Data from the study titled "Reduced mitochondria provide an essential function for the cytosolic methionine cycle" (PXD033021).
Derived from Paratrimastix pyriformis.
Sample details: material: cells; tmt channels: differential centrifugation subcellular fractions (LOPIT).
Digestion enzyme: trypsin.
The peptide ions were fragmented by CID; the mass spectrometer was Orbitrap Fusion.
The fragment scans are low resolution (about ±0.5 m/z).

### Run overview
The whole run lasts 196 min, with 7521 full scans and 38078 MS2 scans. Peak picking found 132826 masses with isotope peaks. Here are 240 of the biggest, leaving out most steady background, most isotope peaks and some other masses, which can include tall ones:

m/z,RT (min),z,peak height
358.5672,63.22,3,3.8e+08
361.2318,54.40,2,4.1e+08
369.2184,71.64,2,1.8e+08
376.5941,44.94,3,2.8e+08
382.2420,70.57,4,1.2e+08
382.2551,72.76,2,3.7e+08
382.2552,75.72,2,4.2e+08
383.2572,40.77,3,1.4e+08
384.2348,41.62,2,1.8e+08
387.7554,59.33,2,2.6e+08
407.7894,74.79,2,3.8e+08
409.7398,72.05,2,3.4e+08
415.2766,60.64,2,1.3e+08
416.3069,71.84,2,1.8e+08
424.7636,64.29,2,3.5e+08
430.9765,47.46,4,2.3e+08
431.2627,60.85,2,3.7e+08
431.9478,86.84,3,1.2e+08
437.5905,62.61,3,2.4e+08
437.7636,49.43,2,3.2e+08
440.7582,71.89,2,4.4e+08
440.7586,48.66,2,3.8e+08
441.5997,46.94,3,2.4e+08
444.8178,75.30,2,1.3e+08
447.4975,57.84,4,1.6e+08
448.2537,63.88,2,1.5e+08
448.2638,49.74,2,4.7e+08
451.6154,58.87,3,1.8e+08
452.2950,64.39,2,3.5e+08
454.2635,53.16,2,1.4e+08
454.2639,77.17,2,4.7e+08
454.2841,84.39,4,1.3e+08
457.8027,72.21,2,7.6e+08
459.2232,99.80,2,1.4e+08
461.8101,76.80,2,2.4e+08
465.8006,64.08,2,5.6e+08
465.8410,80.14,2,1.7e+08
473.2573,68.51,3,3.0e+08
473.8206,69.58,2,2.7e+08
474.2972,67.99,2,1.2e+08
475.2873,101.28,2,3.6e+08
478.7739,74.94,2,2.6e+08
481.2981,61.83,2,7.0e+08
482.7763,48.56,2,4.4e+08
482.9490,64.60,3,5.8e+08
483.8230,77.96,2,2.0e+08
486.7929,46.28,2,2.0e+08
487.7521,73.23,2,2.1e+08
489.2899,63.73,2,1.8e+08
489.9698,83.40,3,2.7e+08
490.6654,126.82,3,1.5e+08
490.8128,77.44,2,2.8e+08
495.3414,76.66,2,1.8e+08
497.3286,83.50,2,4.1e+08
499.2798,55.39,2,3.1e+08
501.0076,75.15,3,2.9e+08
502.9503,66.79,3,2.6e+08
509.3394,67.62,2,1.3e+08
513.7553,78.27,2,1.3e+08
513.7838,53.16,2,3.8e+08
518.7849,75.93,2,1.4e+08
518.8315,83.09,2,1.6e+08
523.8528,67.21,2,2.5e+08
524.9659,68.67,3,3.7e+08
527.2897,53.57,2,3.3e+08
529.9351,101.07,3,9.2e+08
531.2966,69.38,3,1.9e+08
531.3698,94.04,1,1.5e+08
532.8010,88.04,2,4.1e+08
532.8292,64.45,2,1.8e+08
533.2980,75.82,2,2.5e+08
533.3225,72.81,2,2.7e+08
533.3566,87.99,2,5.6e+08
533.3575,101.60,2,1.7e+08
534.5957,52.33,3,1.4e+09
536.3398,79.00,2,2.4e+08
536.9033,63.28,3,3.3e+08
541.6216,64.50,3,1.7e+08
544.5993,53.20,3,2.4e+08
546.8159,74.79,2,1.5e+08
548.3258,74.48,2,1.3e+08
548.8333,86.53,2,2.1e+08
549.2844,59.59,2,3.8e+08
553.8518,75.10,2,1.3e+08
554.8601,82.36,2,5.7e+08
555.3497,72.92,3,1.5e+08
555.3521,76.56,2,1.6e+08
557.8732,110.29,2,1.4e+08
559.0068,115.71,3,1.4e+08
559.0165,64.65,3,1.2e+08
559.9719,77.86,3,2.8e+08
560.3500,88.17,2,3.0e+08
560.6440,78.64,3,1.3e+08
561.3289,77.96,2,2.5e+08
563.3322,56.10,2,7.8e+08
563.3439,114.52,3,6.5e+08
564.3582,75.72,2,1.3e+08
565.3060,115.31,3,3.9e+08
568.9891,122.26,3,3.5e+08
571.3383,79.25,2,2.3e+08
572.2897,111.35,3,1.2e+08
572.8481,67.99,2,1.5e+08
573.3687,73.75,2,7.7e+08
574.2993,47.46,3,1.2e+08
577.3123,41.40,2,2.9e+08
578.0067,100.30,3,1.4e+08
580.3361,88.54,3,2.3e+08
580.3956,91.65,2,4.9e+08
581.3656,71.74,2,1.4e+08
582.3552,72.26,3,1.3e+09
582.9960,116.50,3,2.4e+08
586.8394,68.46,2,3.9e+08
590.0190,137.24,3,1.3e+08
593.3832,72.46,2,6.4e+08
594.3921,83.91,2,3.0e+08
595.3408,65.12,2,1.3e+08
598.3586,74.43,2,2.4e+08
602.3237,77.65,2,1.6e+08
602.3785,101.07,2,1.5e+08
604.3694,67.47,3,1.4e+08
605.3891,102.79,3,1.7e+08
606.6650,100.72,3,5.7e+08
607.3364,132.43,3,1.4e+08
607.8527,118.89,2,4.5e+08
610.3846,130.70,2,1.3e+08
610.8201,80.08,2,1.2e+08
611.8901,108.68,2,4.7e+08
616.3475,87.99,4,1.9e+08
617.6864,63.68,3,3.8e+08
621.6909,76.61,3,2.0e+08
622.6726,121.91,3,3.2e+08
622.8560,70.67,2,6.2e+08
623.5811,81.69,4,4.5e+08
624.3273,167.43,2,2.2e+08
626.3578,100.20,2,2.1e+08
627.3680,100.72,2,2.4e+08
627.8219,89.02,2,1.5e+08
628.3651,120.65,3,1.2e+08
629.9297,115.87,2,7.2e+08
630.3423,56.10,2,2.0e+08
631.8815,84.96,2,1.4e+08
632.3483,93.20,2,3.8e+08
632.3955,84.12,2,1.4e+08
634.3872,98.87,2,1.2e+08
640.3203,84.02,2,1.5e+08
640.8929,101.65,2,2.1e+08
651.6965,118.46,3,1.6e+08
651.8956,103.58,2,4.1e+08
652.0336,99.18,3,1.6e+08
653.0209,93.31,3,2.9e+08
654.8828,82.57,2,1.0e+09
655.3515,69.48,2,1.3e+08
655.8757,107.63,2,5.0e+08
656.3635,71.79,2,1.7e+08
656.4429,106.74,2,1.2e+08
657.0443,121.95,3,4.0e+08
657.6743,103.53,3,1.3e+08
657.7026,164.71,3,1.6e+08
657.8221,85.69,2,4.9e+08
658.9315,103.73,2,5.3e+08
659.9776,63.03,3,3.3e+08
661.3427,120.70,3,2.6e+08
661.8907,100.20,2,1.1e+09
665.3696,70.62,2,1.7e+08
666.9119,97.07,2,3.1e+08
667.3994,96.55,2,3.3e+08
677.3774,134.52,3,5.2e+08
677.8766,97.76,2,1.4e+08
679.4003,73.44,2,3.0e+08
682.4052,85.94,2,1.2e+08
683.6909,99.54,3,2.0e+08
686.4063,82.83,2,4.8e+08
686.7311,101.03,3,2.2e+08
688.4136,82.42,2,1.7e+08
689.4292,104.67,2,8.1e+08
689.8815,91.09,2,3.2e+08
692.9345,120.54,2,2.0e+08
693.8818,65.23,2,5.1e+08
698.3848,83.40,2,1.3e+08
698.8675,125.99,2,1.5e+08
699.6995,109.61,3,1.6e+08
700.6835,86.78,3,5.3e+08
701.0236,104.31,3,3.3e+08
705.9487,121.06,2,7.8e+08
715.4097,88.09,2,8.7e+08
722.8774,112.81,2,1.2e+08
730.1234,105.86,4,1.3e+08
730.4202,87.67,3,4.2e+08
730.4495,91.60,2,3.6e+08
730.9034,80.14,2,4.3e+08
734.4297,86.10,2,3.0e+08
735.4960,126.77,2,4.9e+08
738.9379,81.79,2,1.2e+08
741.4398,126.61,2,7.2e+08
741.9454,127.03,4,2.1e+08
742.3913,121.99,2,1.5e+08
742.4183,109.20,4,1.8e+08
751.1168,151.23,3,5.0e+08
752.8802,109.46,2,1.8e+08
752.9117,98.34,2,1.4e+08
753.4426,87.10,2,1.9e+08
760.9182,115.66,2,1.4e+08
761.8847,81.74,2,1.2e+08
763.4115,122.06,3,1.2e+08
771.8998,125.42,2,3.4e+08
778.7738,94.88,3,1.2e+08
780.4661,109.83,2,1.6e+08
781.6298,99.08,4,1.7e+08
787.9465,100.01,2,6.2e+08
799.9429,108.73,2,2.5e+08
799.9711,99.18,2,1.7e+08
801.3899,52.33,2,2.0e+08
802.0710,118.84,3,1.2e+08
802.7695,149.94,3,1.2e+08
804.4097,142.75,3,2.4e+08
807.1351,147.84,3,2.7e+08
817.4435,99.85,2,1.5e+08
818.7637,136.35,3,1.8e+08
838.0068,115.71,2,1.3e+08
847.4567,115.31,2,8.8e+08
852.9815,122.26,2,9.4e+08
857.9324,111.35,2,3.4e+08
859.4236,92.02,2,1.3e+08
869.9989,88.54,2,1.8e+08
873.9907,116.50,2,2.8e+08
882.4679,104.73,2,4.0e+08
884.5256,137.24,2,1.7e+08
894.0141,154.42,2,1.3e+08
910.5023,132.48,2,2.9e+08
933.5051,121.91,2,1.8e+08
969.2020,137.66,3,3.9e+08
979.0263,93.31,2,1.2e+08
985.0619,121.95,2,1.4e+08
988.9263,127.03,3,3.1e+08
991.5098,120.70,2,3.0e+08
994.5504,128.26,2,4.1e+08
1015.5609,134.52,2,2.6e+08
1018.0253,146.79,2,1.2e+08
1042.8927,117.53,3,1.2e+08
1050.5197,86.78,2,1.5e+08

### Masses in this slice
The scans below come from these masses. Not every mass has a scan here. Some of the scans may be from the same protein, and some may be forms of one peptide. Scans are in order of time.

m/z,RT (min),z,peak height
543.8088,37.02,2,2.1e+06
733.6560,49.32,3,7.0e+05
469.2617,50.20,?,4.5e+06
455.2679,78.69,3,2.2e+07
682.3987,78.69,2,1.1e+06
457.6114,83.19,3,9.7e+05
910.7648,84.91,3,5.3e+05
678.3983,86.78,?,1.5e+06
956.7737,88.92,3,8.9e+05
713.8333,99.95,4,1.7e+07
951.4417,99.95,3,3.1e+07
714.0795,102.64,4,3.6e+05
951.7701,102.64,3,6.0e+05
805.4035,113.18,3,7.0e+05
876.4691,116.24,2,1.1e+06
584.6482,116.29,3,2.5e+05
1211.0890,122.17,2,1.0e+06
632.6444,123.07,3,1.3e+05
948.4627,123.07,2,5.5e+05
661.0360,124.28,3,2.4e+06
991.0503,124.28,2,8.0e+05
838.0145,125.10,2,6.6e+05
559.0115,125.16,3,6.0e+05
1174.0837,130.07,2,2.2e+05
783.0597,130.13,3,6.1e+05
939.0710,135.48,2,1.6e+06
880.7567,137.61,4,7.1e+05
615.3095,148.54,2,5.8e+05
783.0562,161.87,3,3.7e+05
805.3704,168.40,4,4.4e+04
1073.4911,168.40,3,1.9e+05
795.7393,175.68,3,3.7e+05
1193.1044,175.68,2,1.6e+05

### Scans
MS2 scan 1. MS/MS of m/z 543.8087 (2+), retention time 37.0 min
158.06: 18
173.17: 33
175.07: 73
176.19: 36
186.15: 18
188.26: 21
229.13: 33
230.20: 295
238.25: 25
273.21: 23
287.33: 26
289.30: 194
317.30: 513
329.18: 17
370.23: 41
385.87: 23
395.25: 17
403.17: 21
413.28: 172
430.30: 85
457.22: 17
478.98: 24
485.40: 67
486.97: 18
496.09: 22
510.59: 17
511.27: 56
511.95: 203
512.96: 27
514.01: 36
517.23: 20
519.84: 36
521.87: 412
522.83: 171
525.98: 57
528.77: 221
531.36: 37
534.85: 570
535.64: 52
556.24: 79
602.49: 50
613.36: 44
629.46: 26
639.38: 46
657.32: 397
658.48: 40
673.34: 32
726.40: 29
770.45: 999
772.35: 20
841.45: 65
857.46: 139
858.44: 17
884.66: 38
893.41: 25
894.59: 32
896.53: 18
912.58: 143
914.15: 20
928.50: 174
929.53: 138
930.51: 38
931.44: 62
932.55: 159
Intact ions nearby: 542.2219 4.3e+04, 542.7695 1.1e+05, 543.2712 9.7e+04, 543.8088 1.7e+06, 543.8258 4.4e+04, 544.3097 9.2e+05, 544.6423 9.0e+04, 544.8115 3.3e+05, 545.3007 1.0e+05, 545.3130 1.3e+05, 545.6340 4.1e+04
Match: [TMT6plex]-SPAATPSAR
Conf.: 98%
Alternative assignments: none in contention
Annotated peaks:
770.45 y8
534.85 prec-H2O++
317.30 b1
657.32 b5
289.30 a1
413.28 y4-NH3
912.58 b8
430.30 y4
556.24 b4
175.07 y1
485.40 b3
841.45 b7
602.49 y6
639.38 b5-H2O
658.48 b5 isotope
531.36 y5
229.13 y2-NH3
673.34 y7
894.59 b8-H2O
385.87 y8++

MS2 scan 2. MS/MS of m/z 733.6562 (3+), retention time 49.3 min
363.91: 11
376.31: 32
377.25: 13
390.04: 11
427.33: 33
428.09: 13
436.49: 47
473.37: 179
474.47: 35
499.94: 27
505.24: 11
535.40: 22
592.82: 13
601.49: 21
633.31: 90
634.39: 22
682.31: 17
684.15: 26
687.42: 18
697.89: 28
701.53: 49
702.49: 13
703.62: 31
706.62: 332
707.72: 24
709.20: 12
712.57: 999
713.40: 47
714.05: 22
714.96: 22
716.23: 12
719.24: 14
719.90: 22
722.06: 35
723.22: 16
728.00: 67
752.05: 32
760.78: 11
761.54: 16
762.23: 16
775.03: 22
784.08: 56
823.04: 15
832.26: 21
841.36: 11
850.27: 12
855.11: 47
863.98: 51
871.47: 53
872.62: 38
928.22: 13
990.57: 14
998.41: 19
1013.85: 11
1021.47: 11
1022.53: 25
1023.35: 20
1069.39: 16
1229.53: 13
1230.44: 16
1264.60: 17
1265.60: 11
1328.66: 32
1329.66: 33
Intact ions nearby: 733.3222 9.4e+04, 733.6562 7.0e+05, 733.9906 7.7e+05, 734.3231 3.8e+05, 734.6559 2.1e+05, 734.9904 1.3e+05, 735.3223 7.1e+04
Match: [TMT6plex]-DC[Carbamidomethyl]M[Oxidation]GC[Carbamidomethyl]EAC[Carbamidomethyl]VHTC[Carbamidomethyl]PK[TMT6plex]
Conf.: 99%
Alternative assignments: none in contention
Annotated peaks:
473.37 y2
633.31 y3
784.08 b11++
871.47 y5
863.98 b12++
436.49 y5++
474.47 y2 isotope
376.31 y1
1328.66 b9
634.39 y3 isotope
535.40 b7++
601.49 y8++
1069.39 b7

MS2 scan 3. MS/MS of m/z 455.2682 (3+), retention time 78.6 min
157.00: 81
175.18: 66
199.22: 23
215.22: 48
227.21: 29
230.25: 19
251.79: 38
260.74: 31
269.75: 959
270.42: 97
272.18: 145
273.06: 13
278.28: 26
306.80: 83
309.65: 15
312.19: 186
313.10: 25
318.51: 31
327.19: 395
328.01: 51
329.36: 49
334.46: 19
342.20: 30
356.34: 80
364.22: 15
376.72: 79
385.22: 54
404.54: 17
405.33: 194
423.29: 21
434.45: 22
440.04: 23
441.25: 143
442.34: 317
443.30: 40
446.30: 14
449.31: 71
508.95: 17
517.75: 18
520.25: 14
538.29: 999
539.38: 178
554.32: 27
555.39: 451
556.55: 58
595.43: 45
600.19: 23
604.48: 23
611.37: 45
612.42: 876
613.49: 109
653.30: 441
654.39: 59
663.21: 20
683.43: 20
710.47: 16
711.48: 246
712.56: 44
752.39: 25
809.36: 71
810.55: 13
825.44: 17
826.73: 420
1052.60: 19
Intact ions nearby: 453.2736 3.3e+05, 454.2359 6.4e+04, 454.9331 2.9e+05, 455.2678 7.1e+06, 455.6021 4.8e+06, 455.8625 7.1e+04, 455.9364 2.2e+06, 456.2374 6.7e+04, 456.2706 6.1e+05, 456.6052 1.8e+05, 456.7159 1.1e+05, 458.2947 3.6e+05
Match: [TMT6plex]-VLIGVDPEHR
Conf.: 99%
Alternative assignments: none in contention
Annotated peaks:
538.29 y4
269.75 y4++
612.42 b4
555.39 b3
653.30 y5
826.73 b6
327.19 y5++
442.34 b2
711.48 b5
405.33 y7++
312.19 y2
539.38 y4 isotope
441.25 y3
613.49 b4 isotope
306.80 b4++
157.00 y2++ or y1-H2O
356.34 b5++
376.72 y6++
809.36 y7
175.18 y1
654.39 y5 isotope
556.55 b3 isotope
329.36 b1
712.56 b5 isotope
443.30 b2 isotope
752.39 y6
423.29 y3-H2O
1052.60 b8
810.55 y7 isotope

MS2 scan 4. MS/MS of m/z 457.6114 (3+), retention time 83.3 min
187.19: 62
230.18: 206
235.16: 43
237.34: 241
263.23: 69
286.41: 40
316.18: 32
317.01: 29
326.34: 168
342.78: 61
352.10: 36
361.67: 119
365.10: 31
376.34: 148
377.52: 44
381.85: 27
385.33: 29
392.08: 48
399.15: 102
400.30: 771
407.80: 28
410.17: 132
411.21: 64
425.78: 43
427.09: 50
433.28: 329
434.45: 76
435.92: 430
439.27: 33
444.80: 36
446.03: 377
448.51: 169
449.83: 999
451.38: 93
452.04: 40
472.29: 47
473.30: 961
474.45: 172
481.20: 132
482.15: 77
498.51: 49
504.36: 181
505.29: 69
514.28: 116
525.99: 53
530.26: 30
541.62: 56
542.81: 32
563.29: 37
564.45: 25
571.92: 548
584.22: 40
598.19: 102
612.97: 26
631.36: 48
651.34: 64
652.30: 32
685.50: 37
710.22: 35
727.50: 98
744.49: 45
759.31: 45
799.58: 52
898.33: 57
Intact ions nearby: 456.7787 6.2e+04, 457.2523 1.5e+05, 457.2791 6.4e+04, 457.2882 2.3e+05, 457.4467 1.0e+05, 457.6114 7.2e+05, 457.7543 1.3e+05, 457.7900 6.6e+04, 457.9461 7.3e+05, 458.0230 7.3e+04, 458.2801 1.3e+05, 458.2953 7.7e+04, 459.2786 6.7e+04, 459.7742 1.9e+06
Match: [TMT6plex]-FHLGDVPK[TMT6plex]
Conf.: 99%
Alternative assignments: none in contention
Annotated peaks:
449.83 b6++
473.30 y2
400.30 b5++
237.34 y2++
474.45 y2 isotope
376.34 y1
514.28 b2
727.50 y5-NH3
342.78 b4++
744.49 y5
377.52 y1 isotope

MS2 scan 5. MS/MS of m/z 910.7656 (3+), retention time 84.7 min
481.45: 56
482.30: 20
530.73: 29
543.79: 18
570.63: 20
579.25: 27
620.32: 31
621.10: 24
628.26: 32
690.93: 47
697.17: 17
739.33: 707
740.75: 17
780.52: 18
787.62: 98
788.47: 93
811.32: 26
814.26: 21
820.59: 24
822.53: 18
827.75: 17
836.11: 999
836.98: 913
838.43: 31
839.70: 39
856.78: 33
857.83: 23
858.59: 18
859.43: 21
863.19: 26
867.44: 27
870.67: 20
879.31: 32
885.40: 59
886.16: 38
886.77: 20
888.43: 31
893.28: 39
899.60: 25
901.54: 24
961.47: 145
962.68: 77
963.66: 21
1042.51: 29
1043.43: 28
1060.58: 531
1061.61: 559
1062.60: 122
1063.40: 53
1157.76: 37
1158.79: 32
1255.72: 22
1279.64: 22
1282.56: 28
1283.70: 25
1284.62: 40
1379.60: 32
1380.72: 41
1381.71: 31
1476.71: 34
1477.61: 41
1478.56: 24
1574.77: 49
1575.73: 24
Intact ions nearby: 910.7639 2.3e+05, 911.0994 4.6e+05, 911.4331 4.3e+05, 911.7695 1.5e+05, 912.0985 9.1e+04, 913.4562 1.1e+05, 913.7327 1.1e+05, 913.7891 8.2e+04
Match: [TMT6plex]-IYGGPEDVPPPPPPC[Carbamidomethyl]AC[Carbamidomethyl]PC[Carbamidomethyl]HQR
Conf.: 90%
Alternative assignments: none in contention
Annotated peaks:
836.11 y14++
1060.58 b8
961.47 b7
787.62 y13++
885.40 y15++
1157.76 b9
1476.71 y12
1158.79 b9 isotope
1379.60 y11
620.32 b4
1042.51 b8-H2O
1282.56 y10
1283.70 y10 isotope

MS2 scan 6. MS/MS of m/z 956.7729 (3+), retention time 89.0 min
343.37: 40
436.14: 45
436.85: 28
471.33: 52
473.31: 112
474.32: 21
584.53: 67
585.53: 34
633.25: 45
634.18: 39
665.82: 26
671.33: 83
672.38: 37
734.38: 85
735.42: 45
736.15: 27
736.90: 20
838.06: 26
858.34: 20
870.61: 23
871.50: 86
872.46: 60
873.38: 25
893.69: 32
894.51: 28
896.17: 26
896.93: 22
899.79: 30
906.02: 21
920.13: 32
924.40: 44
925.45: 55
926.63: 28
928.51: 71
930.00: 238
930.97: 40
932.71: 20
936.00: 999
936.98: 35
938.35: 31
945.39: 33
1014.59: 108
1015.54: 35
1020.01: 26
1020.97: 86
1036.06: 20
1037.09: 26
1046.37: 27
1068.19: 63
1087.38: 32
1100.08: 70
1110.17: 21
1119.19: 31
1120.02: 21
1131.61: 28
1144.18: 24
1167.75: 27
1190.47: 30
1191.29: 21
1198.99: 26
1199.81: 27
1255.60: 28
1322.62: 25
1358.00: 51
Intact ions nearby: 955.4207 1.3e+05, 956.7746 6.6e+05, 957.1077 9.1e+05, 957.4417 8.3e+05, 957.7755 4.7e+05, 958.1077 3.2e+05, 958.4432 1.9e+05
Match: [TMT6plex]-IQISPMDC[Carbamidomethyl]M[Oxidation]GC[Carbamidomethyl]EAC[Carbamidomethyl]VHTC[Carbamidomethyl]PK[TMT6plex]
Conf.: 65%
Alternative assignments: [TMT6plex]-IQISPM[Oxidation]DC[Carbamidomethyl]MGC[Carbamidomethyl]EAC[Carbamidomethyl]VHTC[Carbamidomethyl]PK[TMT6plex] 35%
Annotated peaks under the best match:
473.31 y2
1014.59 b7
871.50 y5
734.38 y4
671.33 b4
584.53 b3
872.46 y5 isotope
471.33 b2
735.42 y4 isotope
343.37 b1
672.38 b4 isotope
1015.54 b7 isotope
585.53 b3 isotope
474.32 y2 isotope

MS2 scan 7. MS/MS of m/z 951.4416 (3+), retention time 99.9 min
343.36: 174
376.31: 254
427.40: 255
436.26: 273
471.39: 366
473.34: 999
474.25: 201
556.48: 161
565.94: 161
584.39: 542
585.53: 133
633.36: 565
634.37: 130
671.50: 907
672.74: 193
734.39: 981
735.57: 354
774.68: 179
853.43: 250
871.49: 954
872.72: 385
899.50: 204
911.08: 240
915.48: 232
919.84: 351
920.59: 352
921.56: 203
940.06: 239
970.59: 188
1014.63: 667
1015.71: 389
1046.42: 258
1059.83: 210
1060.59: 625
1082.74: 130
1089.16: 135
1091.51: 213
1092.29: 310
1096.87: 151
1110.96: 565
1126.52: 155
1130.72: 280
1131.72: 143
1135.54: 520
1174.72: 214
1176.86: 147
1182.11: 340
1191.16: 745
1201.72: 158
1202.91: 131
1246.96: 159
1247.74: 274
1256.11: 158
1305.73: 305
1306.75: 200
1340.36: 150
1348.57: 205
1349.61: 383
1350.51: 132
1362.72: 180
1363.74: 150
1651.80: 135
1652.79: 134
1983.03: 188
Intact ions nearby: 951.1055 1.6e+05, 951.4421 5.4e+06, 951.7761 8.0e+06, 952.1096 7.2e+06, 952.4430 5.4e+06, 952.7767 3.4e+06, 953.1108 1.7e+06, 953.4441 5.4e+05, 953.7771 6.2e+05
Relative to scan 2, this peptide measures about 653.36 Da heavier. The peaks in common include scan 2's y1, y2, y3, y5 and y5++. Moved by the same mass, divided by the ion's charge: that scan's b11++ to 1110.96 (b17++ here).
Match: [TMT6plex]-IQISPMDC[Carbamidomethyl]MGC[Carbamidomethyl]EAC[Carbamidomethyl]VHTC[Carbamidomethyl]PK[TMT6plex]
Conf.: 99%
Alternative assignments: none in contention
Annotated peaks:
473.34 y2
734.39 y4
871.49 y5
671.50 b4
1014.63 b7
633.36 y3
1110.96 b17++
584.39 b3
1015.71 b7 isotope
471.39 b2
735.57 y4 isotope
919.84 y13++
1305.73 b9
1130.72 y7
436.26 y5++
376.31 y1
911.08 y13-H2O++
1174.72 b8
1091.51 y16++
1059.83 b16++
899.50 b6
474.25 y2 isotope
1306.75 b9 isotope
970.59 y6
1362.72 b10
774.68 y11++
343.36 b1
565.94 y7++
556.48 a3
1201.72 y8
1363.74 b10 isotope
1131.72 y7 isotope
1651.80 b12
1652.79 b12 isotope
585.53 b3 isotope
1202.91 y8 isotope
1082.74 y16-H2O++
634.37 y3 isotope

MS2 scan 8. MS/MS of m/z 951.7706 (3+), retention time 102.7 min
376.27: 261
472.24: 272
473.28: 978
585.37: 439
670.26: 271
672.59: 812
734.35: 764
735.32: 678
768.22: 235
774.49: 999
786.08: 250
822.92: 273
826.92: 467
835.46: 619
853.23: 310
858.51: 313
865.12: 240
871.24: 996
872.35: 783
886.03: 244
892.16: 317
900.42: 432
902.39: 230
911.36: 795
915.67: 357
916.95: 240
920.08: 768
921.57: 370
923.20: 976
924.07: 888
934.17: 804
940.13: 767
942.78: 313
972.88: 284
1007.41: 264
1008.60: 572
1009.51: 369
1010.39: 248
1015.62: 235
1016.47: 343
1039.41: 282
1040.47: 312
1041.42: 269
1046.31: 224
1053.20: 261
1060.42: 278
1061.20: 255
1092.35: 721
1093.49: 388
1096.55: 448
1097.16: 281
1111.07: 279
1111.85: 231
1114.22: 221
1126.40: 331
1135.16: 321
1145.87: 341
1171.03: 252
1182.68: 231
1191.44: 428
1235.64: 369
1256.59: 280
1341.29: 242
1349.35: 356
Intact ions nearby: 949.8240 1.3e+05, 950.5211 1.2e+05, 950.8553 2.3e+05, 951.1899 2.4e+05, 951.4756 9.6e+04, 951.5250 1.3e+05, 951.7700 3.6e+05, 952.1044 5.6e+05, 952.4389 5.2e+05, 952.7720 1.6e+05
Compared with scan 7, the neutral mass is about 0.99 Da heavier. Recurring here: scan 7's b17++, y1, y2, y4, y11++ and y13++.
Match: [TMT6plex]-IQ[Deamidated]ISPMDC[Carbamidomethyl]MGC[Carbamidomethyl]EAC[Carbamidomethyl]VHTC[Carbamidomethyl]PK[TMT6plex]
Conf.: 95%
Alternative assignments: none in contention
Annotated peaks:
774.49 y11++
473.28 y2
920.08 y13++
734.35 y4
826.92 b12++
585.37 b3
900.42 b6
1191.44 y18++ or b18++
1135.16 y17++
942.78 b14++
1111.07 b17++
1060.42 b16++
472.24 b2
376.27 y1
1015.62 b7
1182.68 y18-H2O++ or b18-NH3++

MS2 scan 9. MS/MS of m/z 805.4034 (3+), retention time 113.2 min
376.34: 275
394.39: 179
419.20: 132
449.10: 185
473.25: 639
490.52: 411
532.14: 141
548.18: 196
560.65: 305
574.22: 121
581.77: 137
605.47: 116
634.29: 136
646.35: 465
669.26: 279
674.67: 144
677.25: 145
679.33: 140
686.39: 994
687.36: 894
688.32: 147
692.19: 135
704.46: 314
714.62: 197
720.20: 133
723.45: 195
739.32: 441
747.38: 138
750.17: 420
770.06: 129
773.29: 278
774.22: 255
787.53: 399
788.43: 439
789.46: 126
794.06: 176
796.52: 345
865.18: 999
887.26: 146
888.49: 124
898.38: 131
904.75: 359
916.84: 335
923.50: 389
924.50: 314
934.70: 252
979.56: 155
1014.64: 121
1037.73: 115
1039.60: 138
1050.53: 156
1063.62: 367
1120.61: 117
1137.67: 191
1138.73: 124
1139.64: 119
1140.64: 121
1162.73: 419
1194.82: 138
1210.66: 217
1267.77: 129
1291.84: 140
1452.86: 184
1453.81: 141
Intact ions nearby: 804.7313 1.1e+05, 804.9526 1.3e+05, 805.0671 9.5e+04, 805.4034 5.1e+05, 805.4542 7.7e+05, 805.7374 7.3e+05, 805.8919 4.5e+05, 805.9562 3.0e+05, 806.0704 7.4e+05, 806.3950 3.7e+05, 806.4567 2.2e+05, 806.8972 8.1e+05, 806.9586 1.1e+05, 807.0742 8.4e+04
Match: [TMT6plex]-MLEFSAAC[Carbamidomethyl]AGC[Carbamidomethyl]AETPVNK[TMT6plex]
Conf.: 99%
Alternative assignments: none in contention
Annotated peaks:
865.18 b14++
686.39 y4
750.17 b12++
490.52 y2
787.53 y5
904.75 b15-H2O++
916.84 y6
376.34 y1
1210.66 b9
714.62 b11++
394.39 y5++
979.56 b7
634.29 b10++
1267.77 b10

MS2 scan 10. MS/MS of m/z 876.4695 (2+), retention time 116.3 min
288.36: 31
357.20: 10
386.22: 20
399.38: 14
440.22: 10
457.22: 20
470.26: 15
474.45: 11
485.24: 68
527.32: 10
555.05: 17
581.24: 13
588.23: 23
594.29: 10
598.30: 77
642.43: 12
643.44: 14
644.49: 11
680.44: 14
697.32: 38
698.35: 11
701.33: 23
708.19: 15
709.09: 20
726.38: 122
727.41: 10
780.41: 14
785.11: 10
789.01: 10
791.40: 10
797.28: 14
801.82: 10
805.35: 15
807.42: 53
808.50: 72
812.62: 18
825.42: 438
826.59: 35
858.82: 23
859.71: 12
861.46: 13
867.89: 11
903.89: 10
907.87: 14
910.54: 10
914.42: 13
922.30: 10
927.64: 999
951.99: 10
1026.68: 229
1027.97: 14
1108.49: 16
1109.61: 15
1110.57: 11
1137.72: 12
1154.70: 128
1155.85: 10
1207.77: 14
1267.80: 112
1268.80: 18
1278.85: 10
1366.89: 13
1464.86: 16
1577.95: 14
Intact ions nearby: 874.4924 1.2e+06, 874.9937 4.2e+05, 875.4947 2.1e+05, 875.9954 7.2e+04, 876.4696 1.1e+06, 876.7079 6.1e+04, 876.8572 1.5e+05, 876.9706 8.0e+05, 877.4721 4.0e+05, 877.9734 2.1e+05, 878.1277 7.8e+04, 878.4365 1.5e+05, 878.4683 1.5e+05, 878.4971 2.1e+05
Match: AAQDVLQVPELNADLR
Conf.: 99%
Alternative assignments: none in contention
Annotated peaks:
927.64 y8
825.42 b8
1026.68 y9
1154.70 y10
726.38 b7
1267.80 y11
598.30 b6
808.50 b8-NH3
485.24 b5
807.42 b8-H2O
826.59 b8 isotope
288.36 y2
701.33 y6
588.23 y5
1268.80 y11 isotope
1155.85 y10 isotope
727.41 b7 isotope

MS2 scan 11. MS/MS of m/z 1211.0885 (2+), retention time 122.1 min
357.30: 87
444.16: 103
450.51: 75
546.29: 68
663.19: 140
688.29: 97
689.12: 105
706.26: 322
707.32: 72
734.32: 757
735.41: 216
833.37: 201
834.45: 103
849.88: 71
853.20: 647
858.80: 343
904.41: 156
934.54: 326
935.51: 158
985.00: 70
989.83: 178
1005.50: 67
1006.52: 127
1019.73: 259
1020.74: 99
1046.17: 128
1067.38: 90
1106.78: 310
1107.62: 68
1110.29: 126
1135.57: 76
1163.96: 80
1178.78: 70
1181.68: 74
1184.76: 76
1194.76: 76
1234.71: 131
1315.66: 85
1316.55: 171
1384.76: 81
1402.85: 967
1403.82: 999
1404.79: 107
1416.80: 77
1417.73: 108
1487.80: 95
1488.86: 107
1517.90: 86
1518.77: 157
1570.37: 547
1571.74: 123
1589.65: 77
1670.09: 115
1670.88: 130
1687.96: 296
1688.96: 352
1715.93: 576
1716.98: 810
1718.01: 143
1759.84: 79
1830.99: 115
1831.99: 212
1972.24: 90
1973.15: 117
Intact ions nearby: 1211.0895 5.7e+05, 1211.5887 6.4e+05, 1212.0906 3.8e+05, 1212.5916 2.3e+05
Match: SNEIFDPTDPAQTATVANVQFR
Conf.: 99%
Alternative assignments: none in contention
Annotated peaks:
1403.82 y13 isotope
1402.85 y13
734.32 y6
1715.93 y16
1688.96 b16 isotope
858.80 y16++
934.54 y8
706.26 b6
1106.78 y10
1687.96 b16
1019.73 b9
735.41 y6 isotope
833.37 y7
989.83 y18++
935.51 y8 isotope
904.41 b8
663.19 y5
1234.71 y11
1670.88 b16-NH3
1046.17 y19++
1571.74 b15-NH3
1830.99 y17
1488.86 b14 isotope
689.12 b6-NH3
834.45 y7 isotope
444.16 b4
1020.74 b9 isotope
688.29 b6-H2O
1487.80 b14
1517.90 y14
1315.66 b12
1384.76 y13-H2O
1416.80 b13
450.51 y3
707.32 b6 isotope
1107.62 y10 isotope
1005.50 y9

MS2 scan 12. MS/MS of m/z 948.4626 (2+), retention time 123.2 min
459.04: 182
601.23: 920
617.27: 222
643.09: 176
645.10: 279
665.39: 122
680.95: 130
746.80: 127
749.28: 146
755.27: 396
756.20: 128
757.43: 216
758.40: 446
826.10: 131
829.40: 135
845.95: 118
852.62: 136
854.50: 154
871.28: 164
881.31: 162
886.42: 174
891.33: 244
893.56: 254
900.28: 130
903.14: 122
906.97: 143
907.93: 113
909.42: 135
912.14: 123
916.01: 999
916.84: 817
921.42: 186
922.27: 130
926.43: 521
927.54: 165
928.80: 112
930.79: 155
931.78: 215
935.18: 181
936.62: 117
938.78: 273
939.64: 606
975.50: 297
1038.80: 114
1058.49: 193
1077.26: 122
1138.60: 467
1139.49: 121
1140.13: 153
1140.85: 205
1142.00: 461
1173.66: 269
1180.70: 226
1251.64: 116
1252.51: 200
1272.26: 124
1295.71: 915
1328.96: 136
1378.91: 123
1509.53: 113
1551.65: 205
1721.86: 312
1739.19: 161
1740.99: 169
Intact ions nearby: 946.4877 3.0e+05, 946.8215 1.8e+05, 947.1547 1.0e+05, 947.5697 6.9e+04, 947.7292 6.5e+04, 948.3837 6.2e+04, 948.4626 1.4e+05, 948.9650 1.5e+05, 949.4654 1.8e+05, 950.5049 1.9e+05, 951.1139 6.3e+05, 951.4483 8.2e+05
Match: [TMT6plex]-DNWIYC[Carbamidomethyl]VDTLPDR
Conf.: 99%
Alternative assignments: none in contention
Annotated peaks:
601.23 y5
1295.71 b8
939.64 prec-H2O++
1138.60 y9
758.40 b4
1721.86 b12
975.50 y8
893.56 a5
1180.70 b7
617.27 a3
1551.65 y12
921.42 b5
459.04 b2
922.27 b5 isotope
1139.49 y9 isotope
1251.64 y10

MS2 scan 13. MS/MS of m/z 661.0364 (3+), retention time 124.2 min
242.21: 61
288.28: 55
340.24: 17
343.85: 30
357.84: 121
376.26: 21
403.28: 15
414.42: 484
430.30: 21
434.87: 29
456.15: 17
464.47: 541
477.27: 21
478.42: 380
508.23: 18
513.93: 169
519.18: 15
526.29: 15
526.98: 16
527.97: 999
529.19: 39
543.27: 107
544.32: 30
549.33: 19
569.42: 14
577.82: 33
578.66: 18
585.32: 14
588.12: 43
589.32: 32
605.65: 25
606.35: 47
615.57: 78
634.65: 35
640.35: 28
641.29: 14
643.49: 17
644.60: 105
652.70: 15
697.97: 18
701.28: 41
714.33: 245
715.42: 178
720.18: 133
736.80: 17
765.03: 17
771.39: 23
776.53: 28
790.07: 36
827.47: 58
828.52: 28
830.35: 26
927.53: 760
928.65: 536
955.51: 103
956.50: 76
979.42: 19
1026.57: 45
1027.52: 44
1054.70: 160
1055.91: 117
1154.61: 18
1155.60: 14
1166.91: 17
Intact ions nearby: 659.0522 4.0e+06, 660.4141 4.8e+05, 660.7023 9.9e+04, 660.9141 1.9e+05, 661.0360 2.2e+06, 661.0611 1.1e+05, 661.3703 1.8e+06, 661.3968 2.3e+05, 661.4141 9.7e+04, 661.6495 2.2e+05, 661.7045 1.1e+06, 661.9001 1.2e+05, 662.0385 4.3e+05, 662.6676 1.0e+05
Relative to scan 10, the neutral mass is about 229.16 Da heavier. Recurring here: scan 10's y2, y5, y6, y8, y9 and y10. Shifted by that mass: that scan's b5 to 714.33, b6 to 827.47, b7 to 955.51, b8 to 1054.70.
Match: [TMT6plex]-AAQDVLQVPELNADLR
Conf.: 99%
Alternative assignments: none in contention
Annotated peaks:
527.97 b8++
927.53 y8
464.47 y8++
928.65 y8 isotope
414.42 b6++
478.42 b7++
714.33 b5
513.93 y9++
1054.70 b8
357.84 b5++
955.51 b7
956.50 b7 isotope
827.47 b6
288.28 y2
1026.57 y9
588.12 y5
701.28 y6
790.07 b13++
634.65 y11++
577.82 y10++
828.52 b6 isotope
830.35 y7
1154.61 y10
1155.60 y10 isotope

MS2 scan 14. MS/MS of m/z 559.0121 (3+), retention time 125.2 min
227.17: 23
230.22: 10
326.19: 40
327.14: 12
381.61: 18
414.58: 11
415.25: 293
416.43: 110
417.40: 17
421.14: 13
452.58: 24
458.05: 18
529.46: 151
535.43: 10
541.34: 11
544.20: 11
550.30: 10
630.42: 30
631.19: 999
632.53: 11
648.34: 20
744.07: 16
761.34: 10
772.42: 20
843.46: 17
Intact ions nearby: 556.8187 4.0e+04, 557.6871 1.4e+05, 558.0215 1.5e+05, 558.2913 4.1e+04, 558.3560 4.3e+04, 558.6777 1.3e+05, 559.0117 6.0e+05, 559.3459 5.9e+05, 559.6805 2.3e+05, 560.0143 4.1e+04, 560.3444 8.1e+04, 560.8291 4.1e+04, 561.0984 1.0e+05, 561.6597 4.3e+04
Match: [TMT6plex]-FASLIAAK[TMT6plex]PEVA
Conf.: 99%
Alternative assignments: none in contention
Annotated peaks:
631.19 b8++
415.25 y4
416.43 y4 isotope
630.42 b4-H2O
452.58 b7++
843.46 y6

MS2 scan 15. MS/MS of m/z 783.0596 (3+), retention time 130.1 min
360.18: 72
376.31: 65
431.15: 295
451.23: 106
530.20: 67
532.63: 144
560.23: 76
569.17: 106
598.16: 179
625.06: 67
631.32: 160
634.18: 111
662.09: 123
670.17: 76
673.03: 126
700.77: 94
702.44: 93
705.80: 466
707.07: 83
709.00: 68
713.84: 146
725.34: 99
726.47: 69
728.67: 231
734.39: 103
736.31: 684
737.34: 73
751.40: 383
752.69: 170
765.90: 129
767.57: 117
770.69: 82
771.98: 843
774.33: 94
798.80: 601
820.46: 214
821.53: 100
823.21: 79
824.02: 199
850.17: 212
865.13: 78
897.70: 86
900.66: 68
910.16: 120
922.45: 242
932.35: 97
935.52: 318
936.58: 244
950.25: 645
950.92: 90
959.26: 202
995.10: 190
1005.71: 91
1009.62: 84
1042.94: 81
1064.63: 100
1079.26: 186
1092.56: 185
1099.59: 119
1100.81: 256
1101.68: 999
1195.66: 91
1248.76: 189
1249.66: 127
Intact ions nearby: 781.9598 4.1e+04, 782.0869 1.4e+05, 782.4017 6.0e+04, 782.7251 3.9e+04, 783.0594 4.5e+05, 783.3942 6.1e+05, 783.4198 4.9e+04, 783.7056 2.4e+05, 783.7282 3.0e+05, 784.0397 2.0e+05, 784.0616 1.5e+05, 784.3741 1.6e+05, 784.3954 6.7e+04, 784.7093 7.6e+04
Match: [TMT6plex]-SNEIFDPTDPAQTATVANVQ
Conf.: 90%
Alternative assignments: none in contention
Annotated peaks:
950.25 b16-H2O++
935.52 b6
431.15 y4 or b2
936.58 b6 isotope
820.46 b5
959.26 b16++
1248.76 b9
631.32 y6
1249.66 b9 isotope
1099.59 y11
821.53 b5 isotope
702.44 y7
823.21 b13++
560.23 b3
360.18 y3
709.00 b11++
900.66 b15-H2O++
530.20 y5

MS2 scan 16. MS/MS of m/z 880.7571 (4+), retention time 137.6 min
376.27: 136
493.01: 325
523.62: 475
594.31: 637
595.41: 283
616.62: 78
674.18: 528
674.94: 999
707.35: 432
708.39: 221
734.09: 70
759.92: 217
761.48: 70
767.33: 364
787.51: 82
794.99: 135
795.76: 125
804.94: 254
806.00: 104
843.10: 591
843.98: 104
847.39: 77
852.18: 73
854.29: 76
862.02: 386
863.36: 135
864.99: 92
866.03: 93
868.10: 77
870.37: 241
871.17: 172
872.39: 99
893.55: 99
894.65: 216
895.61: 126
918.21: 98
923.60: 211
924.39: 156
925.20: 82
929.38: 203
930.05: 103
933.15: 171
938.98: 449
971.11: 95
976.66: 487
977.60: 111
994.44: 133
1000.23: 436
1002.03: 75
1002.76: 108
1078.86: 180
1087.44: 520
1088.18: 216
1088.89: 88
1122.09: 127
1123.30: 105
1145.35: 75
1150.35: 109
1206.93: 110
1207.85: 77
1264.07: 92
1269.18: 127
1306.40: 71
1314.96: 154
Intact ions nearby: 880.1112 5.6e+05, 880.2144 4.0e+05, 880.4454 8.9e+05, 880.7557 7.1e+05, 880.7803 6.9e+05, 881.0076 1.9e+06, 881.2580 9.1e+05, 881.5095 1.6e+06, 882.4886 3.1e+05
Match: [TMT6plex]-K[TMT6plex]GQPDTFDPEK[TMT6plex]APTVLNTWLAFK[TMT6plex]
Conf.: 99%
Alternative assignments: none in contention
Annotated peaks:
594.31 y3
843.10 b17+++
674.18 b8++
1087.44 y15++
1000.23 b21+++
707.35 y4
767.33 b15+++
493.01 b5++
595.41 y3 isotope
804.94 b16+++
708.39 y4 isotope
759.92 y11++
376.27 y1
994.44 y6
1269.18 y18++
1206.93 b16++
1150.35 b15++
893.55 y5
1264.07 b17++
787.51 b10++
1002.03 b12++
734.09 b14+++

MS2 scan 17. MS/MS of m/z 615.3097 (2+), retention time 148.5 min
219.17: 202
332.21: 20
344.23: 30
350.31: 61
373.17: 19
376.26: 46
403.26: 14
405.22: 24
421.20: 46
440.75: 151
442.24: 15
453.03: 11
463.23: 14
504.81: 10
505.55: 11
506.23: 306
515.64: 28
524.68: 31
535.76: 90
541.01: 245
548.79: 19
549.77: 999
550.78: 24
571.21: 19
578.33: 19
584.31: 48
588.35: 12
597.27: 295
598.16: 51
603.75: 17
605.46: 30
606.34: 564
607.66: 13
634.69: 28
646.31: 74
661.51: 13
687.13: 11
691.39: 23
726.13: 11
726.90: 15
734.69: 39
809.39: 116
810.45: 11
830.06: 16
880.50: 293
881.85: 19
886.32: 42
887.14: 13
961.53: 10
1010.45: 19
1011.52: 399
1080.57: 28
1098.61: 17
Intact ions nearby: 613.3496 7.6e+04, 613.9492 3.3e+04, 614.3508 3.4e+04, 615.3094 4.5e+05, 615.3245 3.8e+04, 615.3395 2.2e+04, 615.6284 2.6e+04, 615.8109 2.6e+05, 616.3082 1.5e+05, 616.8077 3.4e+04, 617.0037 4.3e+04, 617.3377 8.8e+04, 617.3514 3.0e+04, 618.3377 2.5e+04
Match: [TMT6plex]-DLGMYAMSL
Conf.: 99%
Alternative assignments: none in contention
Annotated peaks:
606.34 prec-H2O++
1011.52 b7
880.50 b6
219.17 y2
809.39 b5
646.31 b4
350.31 y3
584.31 y5
421.20 y4
1080.57 b8-H2O
332.21 y3-H2O
810.45 b5 isotope

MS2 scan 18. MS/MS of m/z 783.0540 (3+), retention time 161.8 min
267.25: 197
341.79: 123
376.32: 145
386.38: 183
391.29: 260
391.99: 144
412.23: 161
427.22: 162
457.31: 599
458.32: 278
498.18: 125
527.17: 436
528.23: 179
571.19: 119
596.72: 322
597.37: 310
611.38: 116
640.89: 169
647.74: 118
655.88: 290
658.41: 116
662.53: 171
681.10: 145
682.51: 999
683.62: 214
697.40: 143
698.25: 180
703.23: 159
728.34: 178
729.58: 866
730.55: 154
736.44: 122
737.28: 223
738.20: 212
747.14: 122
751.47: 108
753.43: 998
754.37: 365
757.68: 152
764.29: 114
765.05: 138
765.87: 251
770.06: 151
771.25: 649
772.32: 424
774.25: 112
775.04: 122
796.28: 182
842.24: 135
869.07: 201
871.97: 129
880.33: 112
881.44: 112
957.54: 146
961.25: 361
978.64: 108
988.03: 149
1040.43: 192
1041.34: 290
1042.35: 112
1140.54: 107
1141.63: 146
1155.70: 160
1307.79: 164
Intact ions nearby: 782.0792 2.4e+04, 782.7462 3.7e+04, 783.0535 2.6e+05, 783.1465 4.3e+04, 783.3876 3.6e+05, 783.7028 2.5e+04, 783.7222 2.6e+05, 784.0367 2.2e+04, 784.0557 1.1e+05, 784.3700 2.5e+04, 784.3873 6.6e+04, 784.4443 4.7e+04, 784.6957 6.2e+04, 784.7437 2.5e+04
Match: [TMT6plex]-GVAPQVPQWDPTAC[Carbamidomethyl]IAC[Carbamidomethyl]TF
Conf.: 99%
Alternative assignments: none in contention
Annotated peaks:
682.51 b5
753.43 b12++
771.25 y6
457.31 b3
961.25 b16++
596.72 b9++
1041.34 b17++
683.62 b5 isotope
869.07 b14++
267.25 y2
1040.43 y9
386.38 b2
1307.79 b10
427.22 y3
1155.70 y10
703.23 b11++
842.24 y7
498.18 y4
611.38 y5

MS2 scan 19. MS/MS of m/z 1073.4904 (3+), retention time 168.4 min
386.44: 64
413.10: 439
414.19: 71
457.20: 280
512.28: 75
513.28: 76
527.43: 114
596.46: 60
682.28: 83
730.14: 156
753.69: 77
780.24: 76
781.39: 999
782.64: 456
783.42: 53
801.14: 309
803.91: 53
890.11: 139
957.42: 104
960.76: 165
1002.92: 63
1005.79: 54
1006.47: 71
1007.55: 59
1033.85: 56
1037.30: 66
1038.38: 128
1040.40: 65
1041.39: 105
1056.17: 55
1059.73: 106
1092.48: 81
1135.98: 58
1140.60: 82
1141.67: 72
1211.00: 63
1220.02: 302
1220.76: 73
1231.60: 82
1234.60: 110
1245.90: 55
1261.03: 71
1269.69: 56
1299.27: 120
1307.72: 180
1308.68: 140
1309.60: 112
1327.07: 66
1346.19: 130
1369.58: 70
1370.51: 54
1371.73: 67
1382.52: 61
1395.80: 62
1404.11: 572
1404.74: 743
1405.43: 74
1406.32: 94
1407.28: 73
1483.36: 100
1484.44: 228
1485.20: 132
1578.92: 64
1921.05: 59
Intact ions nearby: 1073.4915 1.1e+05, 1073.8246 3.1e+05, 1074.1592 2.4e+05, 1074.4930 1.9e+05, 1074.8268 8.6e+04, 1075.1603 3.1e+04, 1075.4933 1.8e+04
Compared with scan 18, the neutral mass is about 871.31 Da heavier. Shared peaks include that scan's b3, b5, b10, b16++ and b17++. Shifted by that mass: scan 18's y4 to 1369.58 (y11 here).
Match: [TMT6plex]-GVAPQVPQWDPTAC[Carbamidomethyl]IAC[Carbamidomethyl]TFC[Carbamidomethyl]SMVC[Carbamidomethyl]PH
Conf.: 99%
Alternative assignments: none in contention
Annotated peaks:
781.39 b6
1404.74 b11
1404.11 b23++
413.10 y3
457.20 b3
1307.72 b10
960.76 b16++
730.14 y6
1308.68 b10 isotope
890.11 y7
1041.39 b17++
1483.36 b24++
682.28 b5
512.28 y4
1006.47 b8
414.19 y3 isotope
1369.58 y11
1037.30 y8
1921.05 b16
1370.51 y11 isotope

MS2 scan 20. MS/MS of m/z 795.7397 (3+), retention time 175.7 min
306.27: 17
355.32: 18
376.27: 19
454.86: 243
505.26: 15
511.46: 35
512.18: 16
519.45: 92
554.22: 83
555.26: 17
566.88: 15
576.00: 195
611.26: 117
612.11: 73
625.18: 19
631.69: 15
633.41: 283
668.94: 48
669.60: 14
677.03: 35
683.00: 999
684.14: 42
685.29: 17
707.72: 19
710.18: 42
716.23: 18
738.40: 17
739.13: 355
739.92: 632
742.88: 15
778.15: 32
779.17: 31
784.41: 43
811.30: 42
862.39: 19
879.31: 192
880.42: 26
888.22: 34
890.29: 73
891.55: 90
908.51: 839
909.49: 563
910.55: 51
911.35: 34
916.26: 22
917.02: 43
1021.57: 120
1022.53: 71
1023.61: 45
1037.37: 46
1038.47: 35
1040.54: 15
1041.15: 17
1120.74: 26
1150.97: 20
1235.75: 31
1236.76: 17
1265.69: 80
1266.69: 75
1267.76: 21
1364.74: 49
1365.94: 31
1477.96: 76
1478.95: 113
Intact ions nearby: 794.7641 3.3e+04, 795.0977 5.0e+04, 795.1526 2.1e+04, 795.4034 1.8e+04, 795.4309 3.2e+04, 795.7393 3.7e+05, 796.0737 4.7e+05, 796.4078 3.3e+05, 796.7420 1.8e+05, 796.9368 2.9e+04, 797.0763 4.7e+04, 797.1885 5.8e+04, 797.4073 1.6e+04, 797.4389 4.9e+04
Match: [TMT6plex]-WETDEFLDVIPTVGFTMR
Conf.: 99%
Alternative assignments: none in contention
Annotated peaks:
683.00 b9++
908.51 y8
909.49 y8 isotope
739.13 b10++
633.41 b8++
454.86 y8++
576.00 b7++
879.31 b13-H2O++
1021.57 y9
611.26 y5
519.45 b6++
891.55 y8-NH3
554.22 y4
1265.69 b8
1266.69 b8 isotope
890.29 b5
1022.53 y9 isotope
1364.74 b9
1037.37 b6
811.30 y7
1038.47 b6 isotope
511.46 y9++
888.22 b13++
1235.75 y11
1120.74 y10
1236.76 y11 isotope
555.26 y4 isotope

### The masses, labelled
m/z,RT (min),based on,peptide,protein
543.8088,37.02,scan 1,[TMT6plex]-SPAATPSAR,Phosphatidylethanolamine N-methyltransferase (A0ABQ8UNN4)
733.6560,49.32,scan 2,[TMT6plex]-DC[Carbamidomethyl]M[Oxidation]GC[Carbamidomethyl]EAC[Carbamidomethyl]VHTC[Carbamidomethyl]PK[TMT6plex],Pyruvate:ferredoxin oxidoreductase (A0ABQ8U3W5)
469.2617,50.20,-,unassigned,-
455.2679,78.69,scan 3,[TMT6plex]-VLIGVDPEHR,Phosphatidylethanolamine N-methyltransferase (A0ABQ8UNN4)
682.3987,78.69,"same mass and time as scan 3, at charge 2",[TMT6plex]-VLIGVDPEHR,Phosphatidylethanolamine N-methyltransferase (A0ABQ8UNN4)
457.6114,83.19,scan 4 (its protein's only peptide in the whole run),[TMT6plex]-FHLGDVPK[TMT6plex],Uncharacterized protein (A0ABQ8UC21) (rests on one peptide)
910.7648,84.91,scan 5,[TMT6plex]-IYGGPEDVPPPPPPC[Carbamidomethyl]AC[Carbamidomethyl]PC[Carbamidomethyl]HQR,Phosphatidylethanolamine N-methyltransferase (A0ABQ8UNN4)
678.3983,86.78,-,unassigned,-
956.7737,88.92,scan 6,[TMT6plex]-IQISPMDC[Carbamidomethyl]M[Oxidation]GC[Carbamidomethyl]EAC[Carbamidomethyl]VHTC[Carbamidomethyl]PK[TMT6plex] (site uncertain),Pyruvate:ferredoxin oxidoreductase (A0ABQ8U3W5)
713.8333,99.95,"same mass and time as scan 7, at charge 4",[TMT6plex]-IQISPMDC[Carbamidomethyl]MGC[Carbamidomethyl]EAC[Carbamidomethyl]VHTC[Carbamidomethyl]PK[TMT6plex],Pyruvate:ferredoxin oxidoreductase (A0ABQ8U3W5)
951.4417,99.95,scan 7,[TMT6plex]-IQISPMDC[Carbamidomethyl]MGC[Carbamidomethyl]EAC[Carbamidomethyl]VHTC[Carbamidomethyl]PK[TMT6plex],Pyruvate:ferredoxin oxidoreductase (A0ABQ8U3W5)
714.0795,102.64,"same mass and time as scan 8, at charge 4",[TMT6plex]-IQ[Deamidated]ISPMDC[Carbamidomethyl]MGC[Carbamidomethyl]EAC[Carbamidomethyl]VHTC[Carbamidomethyl]PK[TMT6plex],Pyruvate:ferredoxin oxidoreductase (A0ABQ8U3W5)
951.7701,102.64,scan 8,[TMT6plex]-IQ[Deamidated]ISPMDC[Carbamidomethyl]MGC[Carbamidomethyl]EAC[Carbamidomethyl]VHTC[Carbamidomethyl]PK[TMT6plex],Pyruvate:ferredoxin oxidoreductase (A0ABQ8U3W5)
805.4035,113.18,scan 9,[TMT6plex]-MLEFSAAC[Carbamidomethyl]AGC[Carbamidomethyl]AETPVNK[TMT6plex],Pyruvate:ferredoxin oxidoreductase (A0ABQ8U3W5)
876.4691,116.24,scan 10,AAQDVLQVPELNADLR,Pyruvate:ferredoxin oxidoreductase (A0ABQ8U3W5)
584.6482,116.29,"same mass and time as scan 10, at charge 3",AAQDVLQVPELNADLR,Pyruvate:ferredoxin oxidoreductase (A0ABQ8U3W5)
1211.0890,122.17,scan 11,SNEIFDPTDPAQTATVANVQFR,Pyruvate:ferredoxin oxidoreductase (A0ABQ8U3W5)
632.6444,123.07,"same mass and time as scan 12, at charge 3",[TMT6plex]-DNWIYC[Carbamidomethyl]VDTLPDR,Pyruvate:ferredoxin oxidoreductase (A0ABQ8U3W5)
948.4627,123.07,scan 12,[TMT6plex]-DNWIYC[Carbamidomethyl]VDTLPDR,Pyruvate:ferredoxin oxidoreductase (A0ABQ8U3W5)
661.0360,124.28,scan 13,[TMT6plex]-AAQDVLQVPELNADLR,Pyruvate:ferredoxin oxidoreductase (A0ABQ8U3W5)
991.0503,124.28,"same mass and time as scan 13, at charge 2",[TMT6plex]-AAQDVLQVPELNADLR,Pyruvate:ferredoxin oxidoreductase (A0ABQ8U3W5)
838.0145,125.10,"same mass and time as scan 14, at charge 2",[TMT6plex]-FASLIAAK[TMT6plex]PEVA,Pyruvate:ferredoxin oxidoreductase (A0ABQ8U3W5)
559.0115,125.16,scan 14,[TMT6plex]-FASLIAAK[TMT6plex]PEVA,Pyruvate:ferredoxin oxidoreductase (A0ABQ8U3W5)
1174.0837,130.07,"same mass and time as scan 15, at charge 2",[TMT6plex]-SNEIFDPTDPAQTATVANVQ,Pyruvate:ferredoxin oxidoreductase (A0ABQ8U3W5)
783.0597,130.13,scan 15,[TMT6plex]-SNEIFDPTDPAQTATVANVQ,Pyruvate:ferredoxin oxidoreductase (A0ABQ8U3W5)
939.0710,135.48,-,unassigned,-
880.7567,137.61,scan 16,[TMT6plex]-K[TMT6plex]GQPDTFDPEK[TMT6plex]APTVLNTWLAFK[TMT6plex],Phosphatidylethanolamine N-methyltransferase (A0ABQ8UNN4)
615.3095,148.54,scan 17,[TMT6plex]-DLGMYAMSL,Pyruvate:ferredoxin oxidoreductase (A0ABQ8U3W5)
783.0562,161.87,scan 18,[TMT6plex]-GVAPQVPQWDPTAC[Carbamidomethyl]IAC[Carbamidomethyl]TF,Pyruvate:ferredoxin oxidoreductase (A0ABQ8U3W5)
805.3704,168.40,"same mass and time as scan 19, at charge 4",[TMT6plex]-GVAPQVPQWDPTAC[Carbamidomethyl]IAC[Carbamidomethyl]TFC[Carbamidomethyl]SMVC[Carbamidomethyl]PH,Pyruvate:ferredoxin oxidoreductase (A0ABQ8U3W5)
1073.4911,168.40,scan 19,[TMT6plex]-GVAPQVPQWDPTAC[Carbamidomethyl]IAC[Carbamidomethyl]TFC[Carbamidomethyl]SMVC[Carbamidomethyl]PH,Pyruvate:ferredoxin oxidoreductase (A0ABQ8U3W5)
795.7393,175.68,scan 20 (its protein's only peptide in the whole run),[TMT6plex]-WETDEFLDVIPTVGFTMR,Small GTP-binding protein domain (A0ABQ8UJA3) (rests on one peptide)
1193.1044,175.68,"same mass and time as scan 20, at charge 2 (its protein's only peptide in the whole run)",[TMT6plex]-WETDEFLDVIPTVGFTMR,Small GTP-binding protein domain (A0ABQ8UJA3) (rests on one peptide)

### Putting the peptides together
- Scans 1, 3, 5 and 16: 4 peptides of Phosphatidylethanolamine N-methyltransferase (PAPYR_4904, A0ABQ8UNN4). These scans cover residues 2-11, 120-142, 270-291 and 510-518 of its 792 residues.
- Scans 2, 6, 7, 8, 9, 10, 11, 12, 13, 14, 15, 17, 18 and 19: 11 peptides of Pyruvate:ferredoxin oxidoreductase (PAPYR_12211, A0ABQ8U3W5). These scans cover residues 1394-1419, 1456-1475, 1492-1526, 1529-1546, 1617-1632, 1752-1760 and 1791-1802 of its 1870 residues.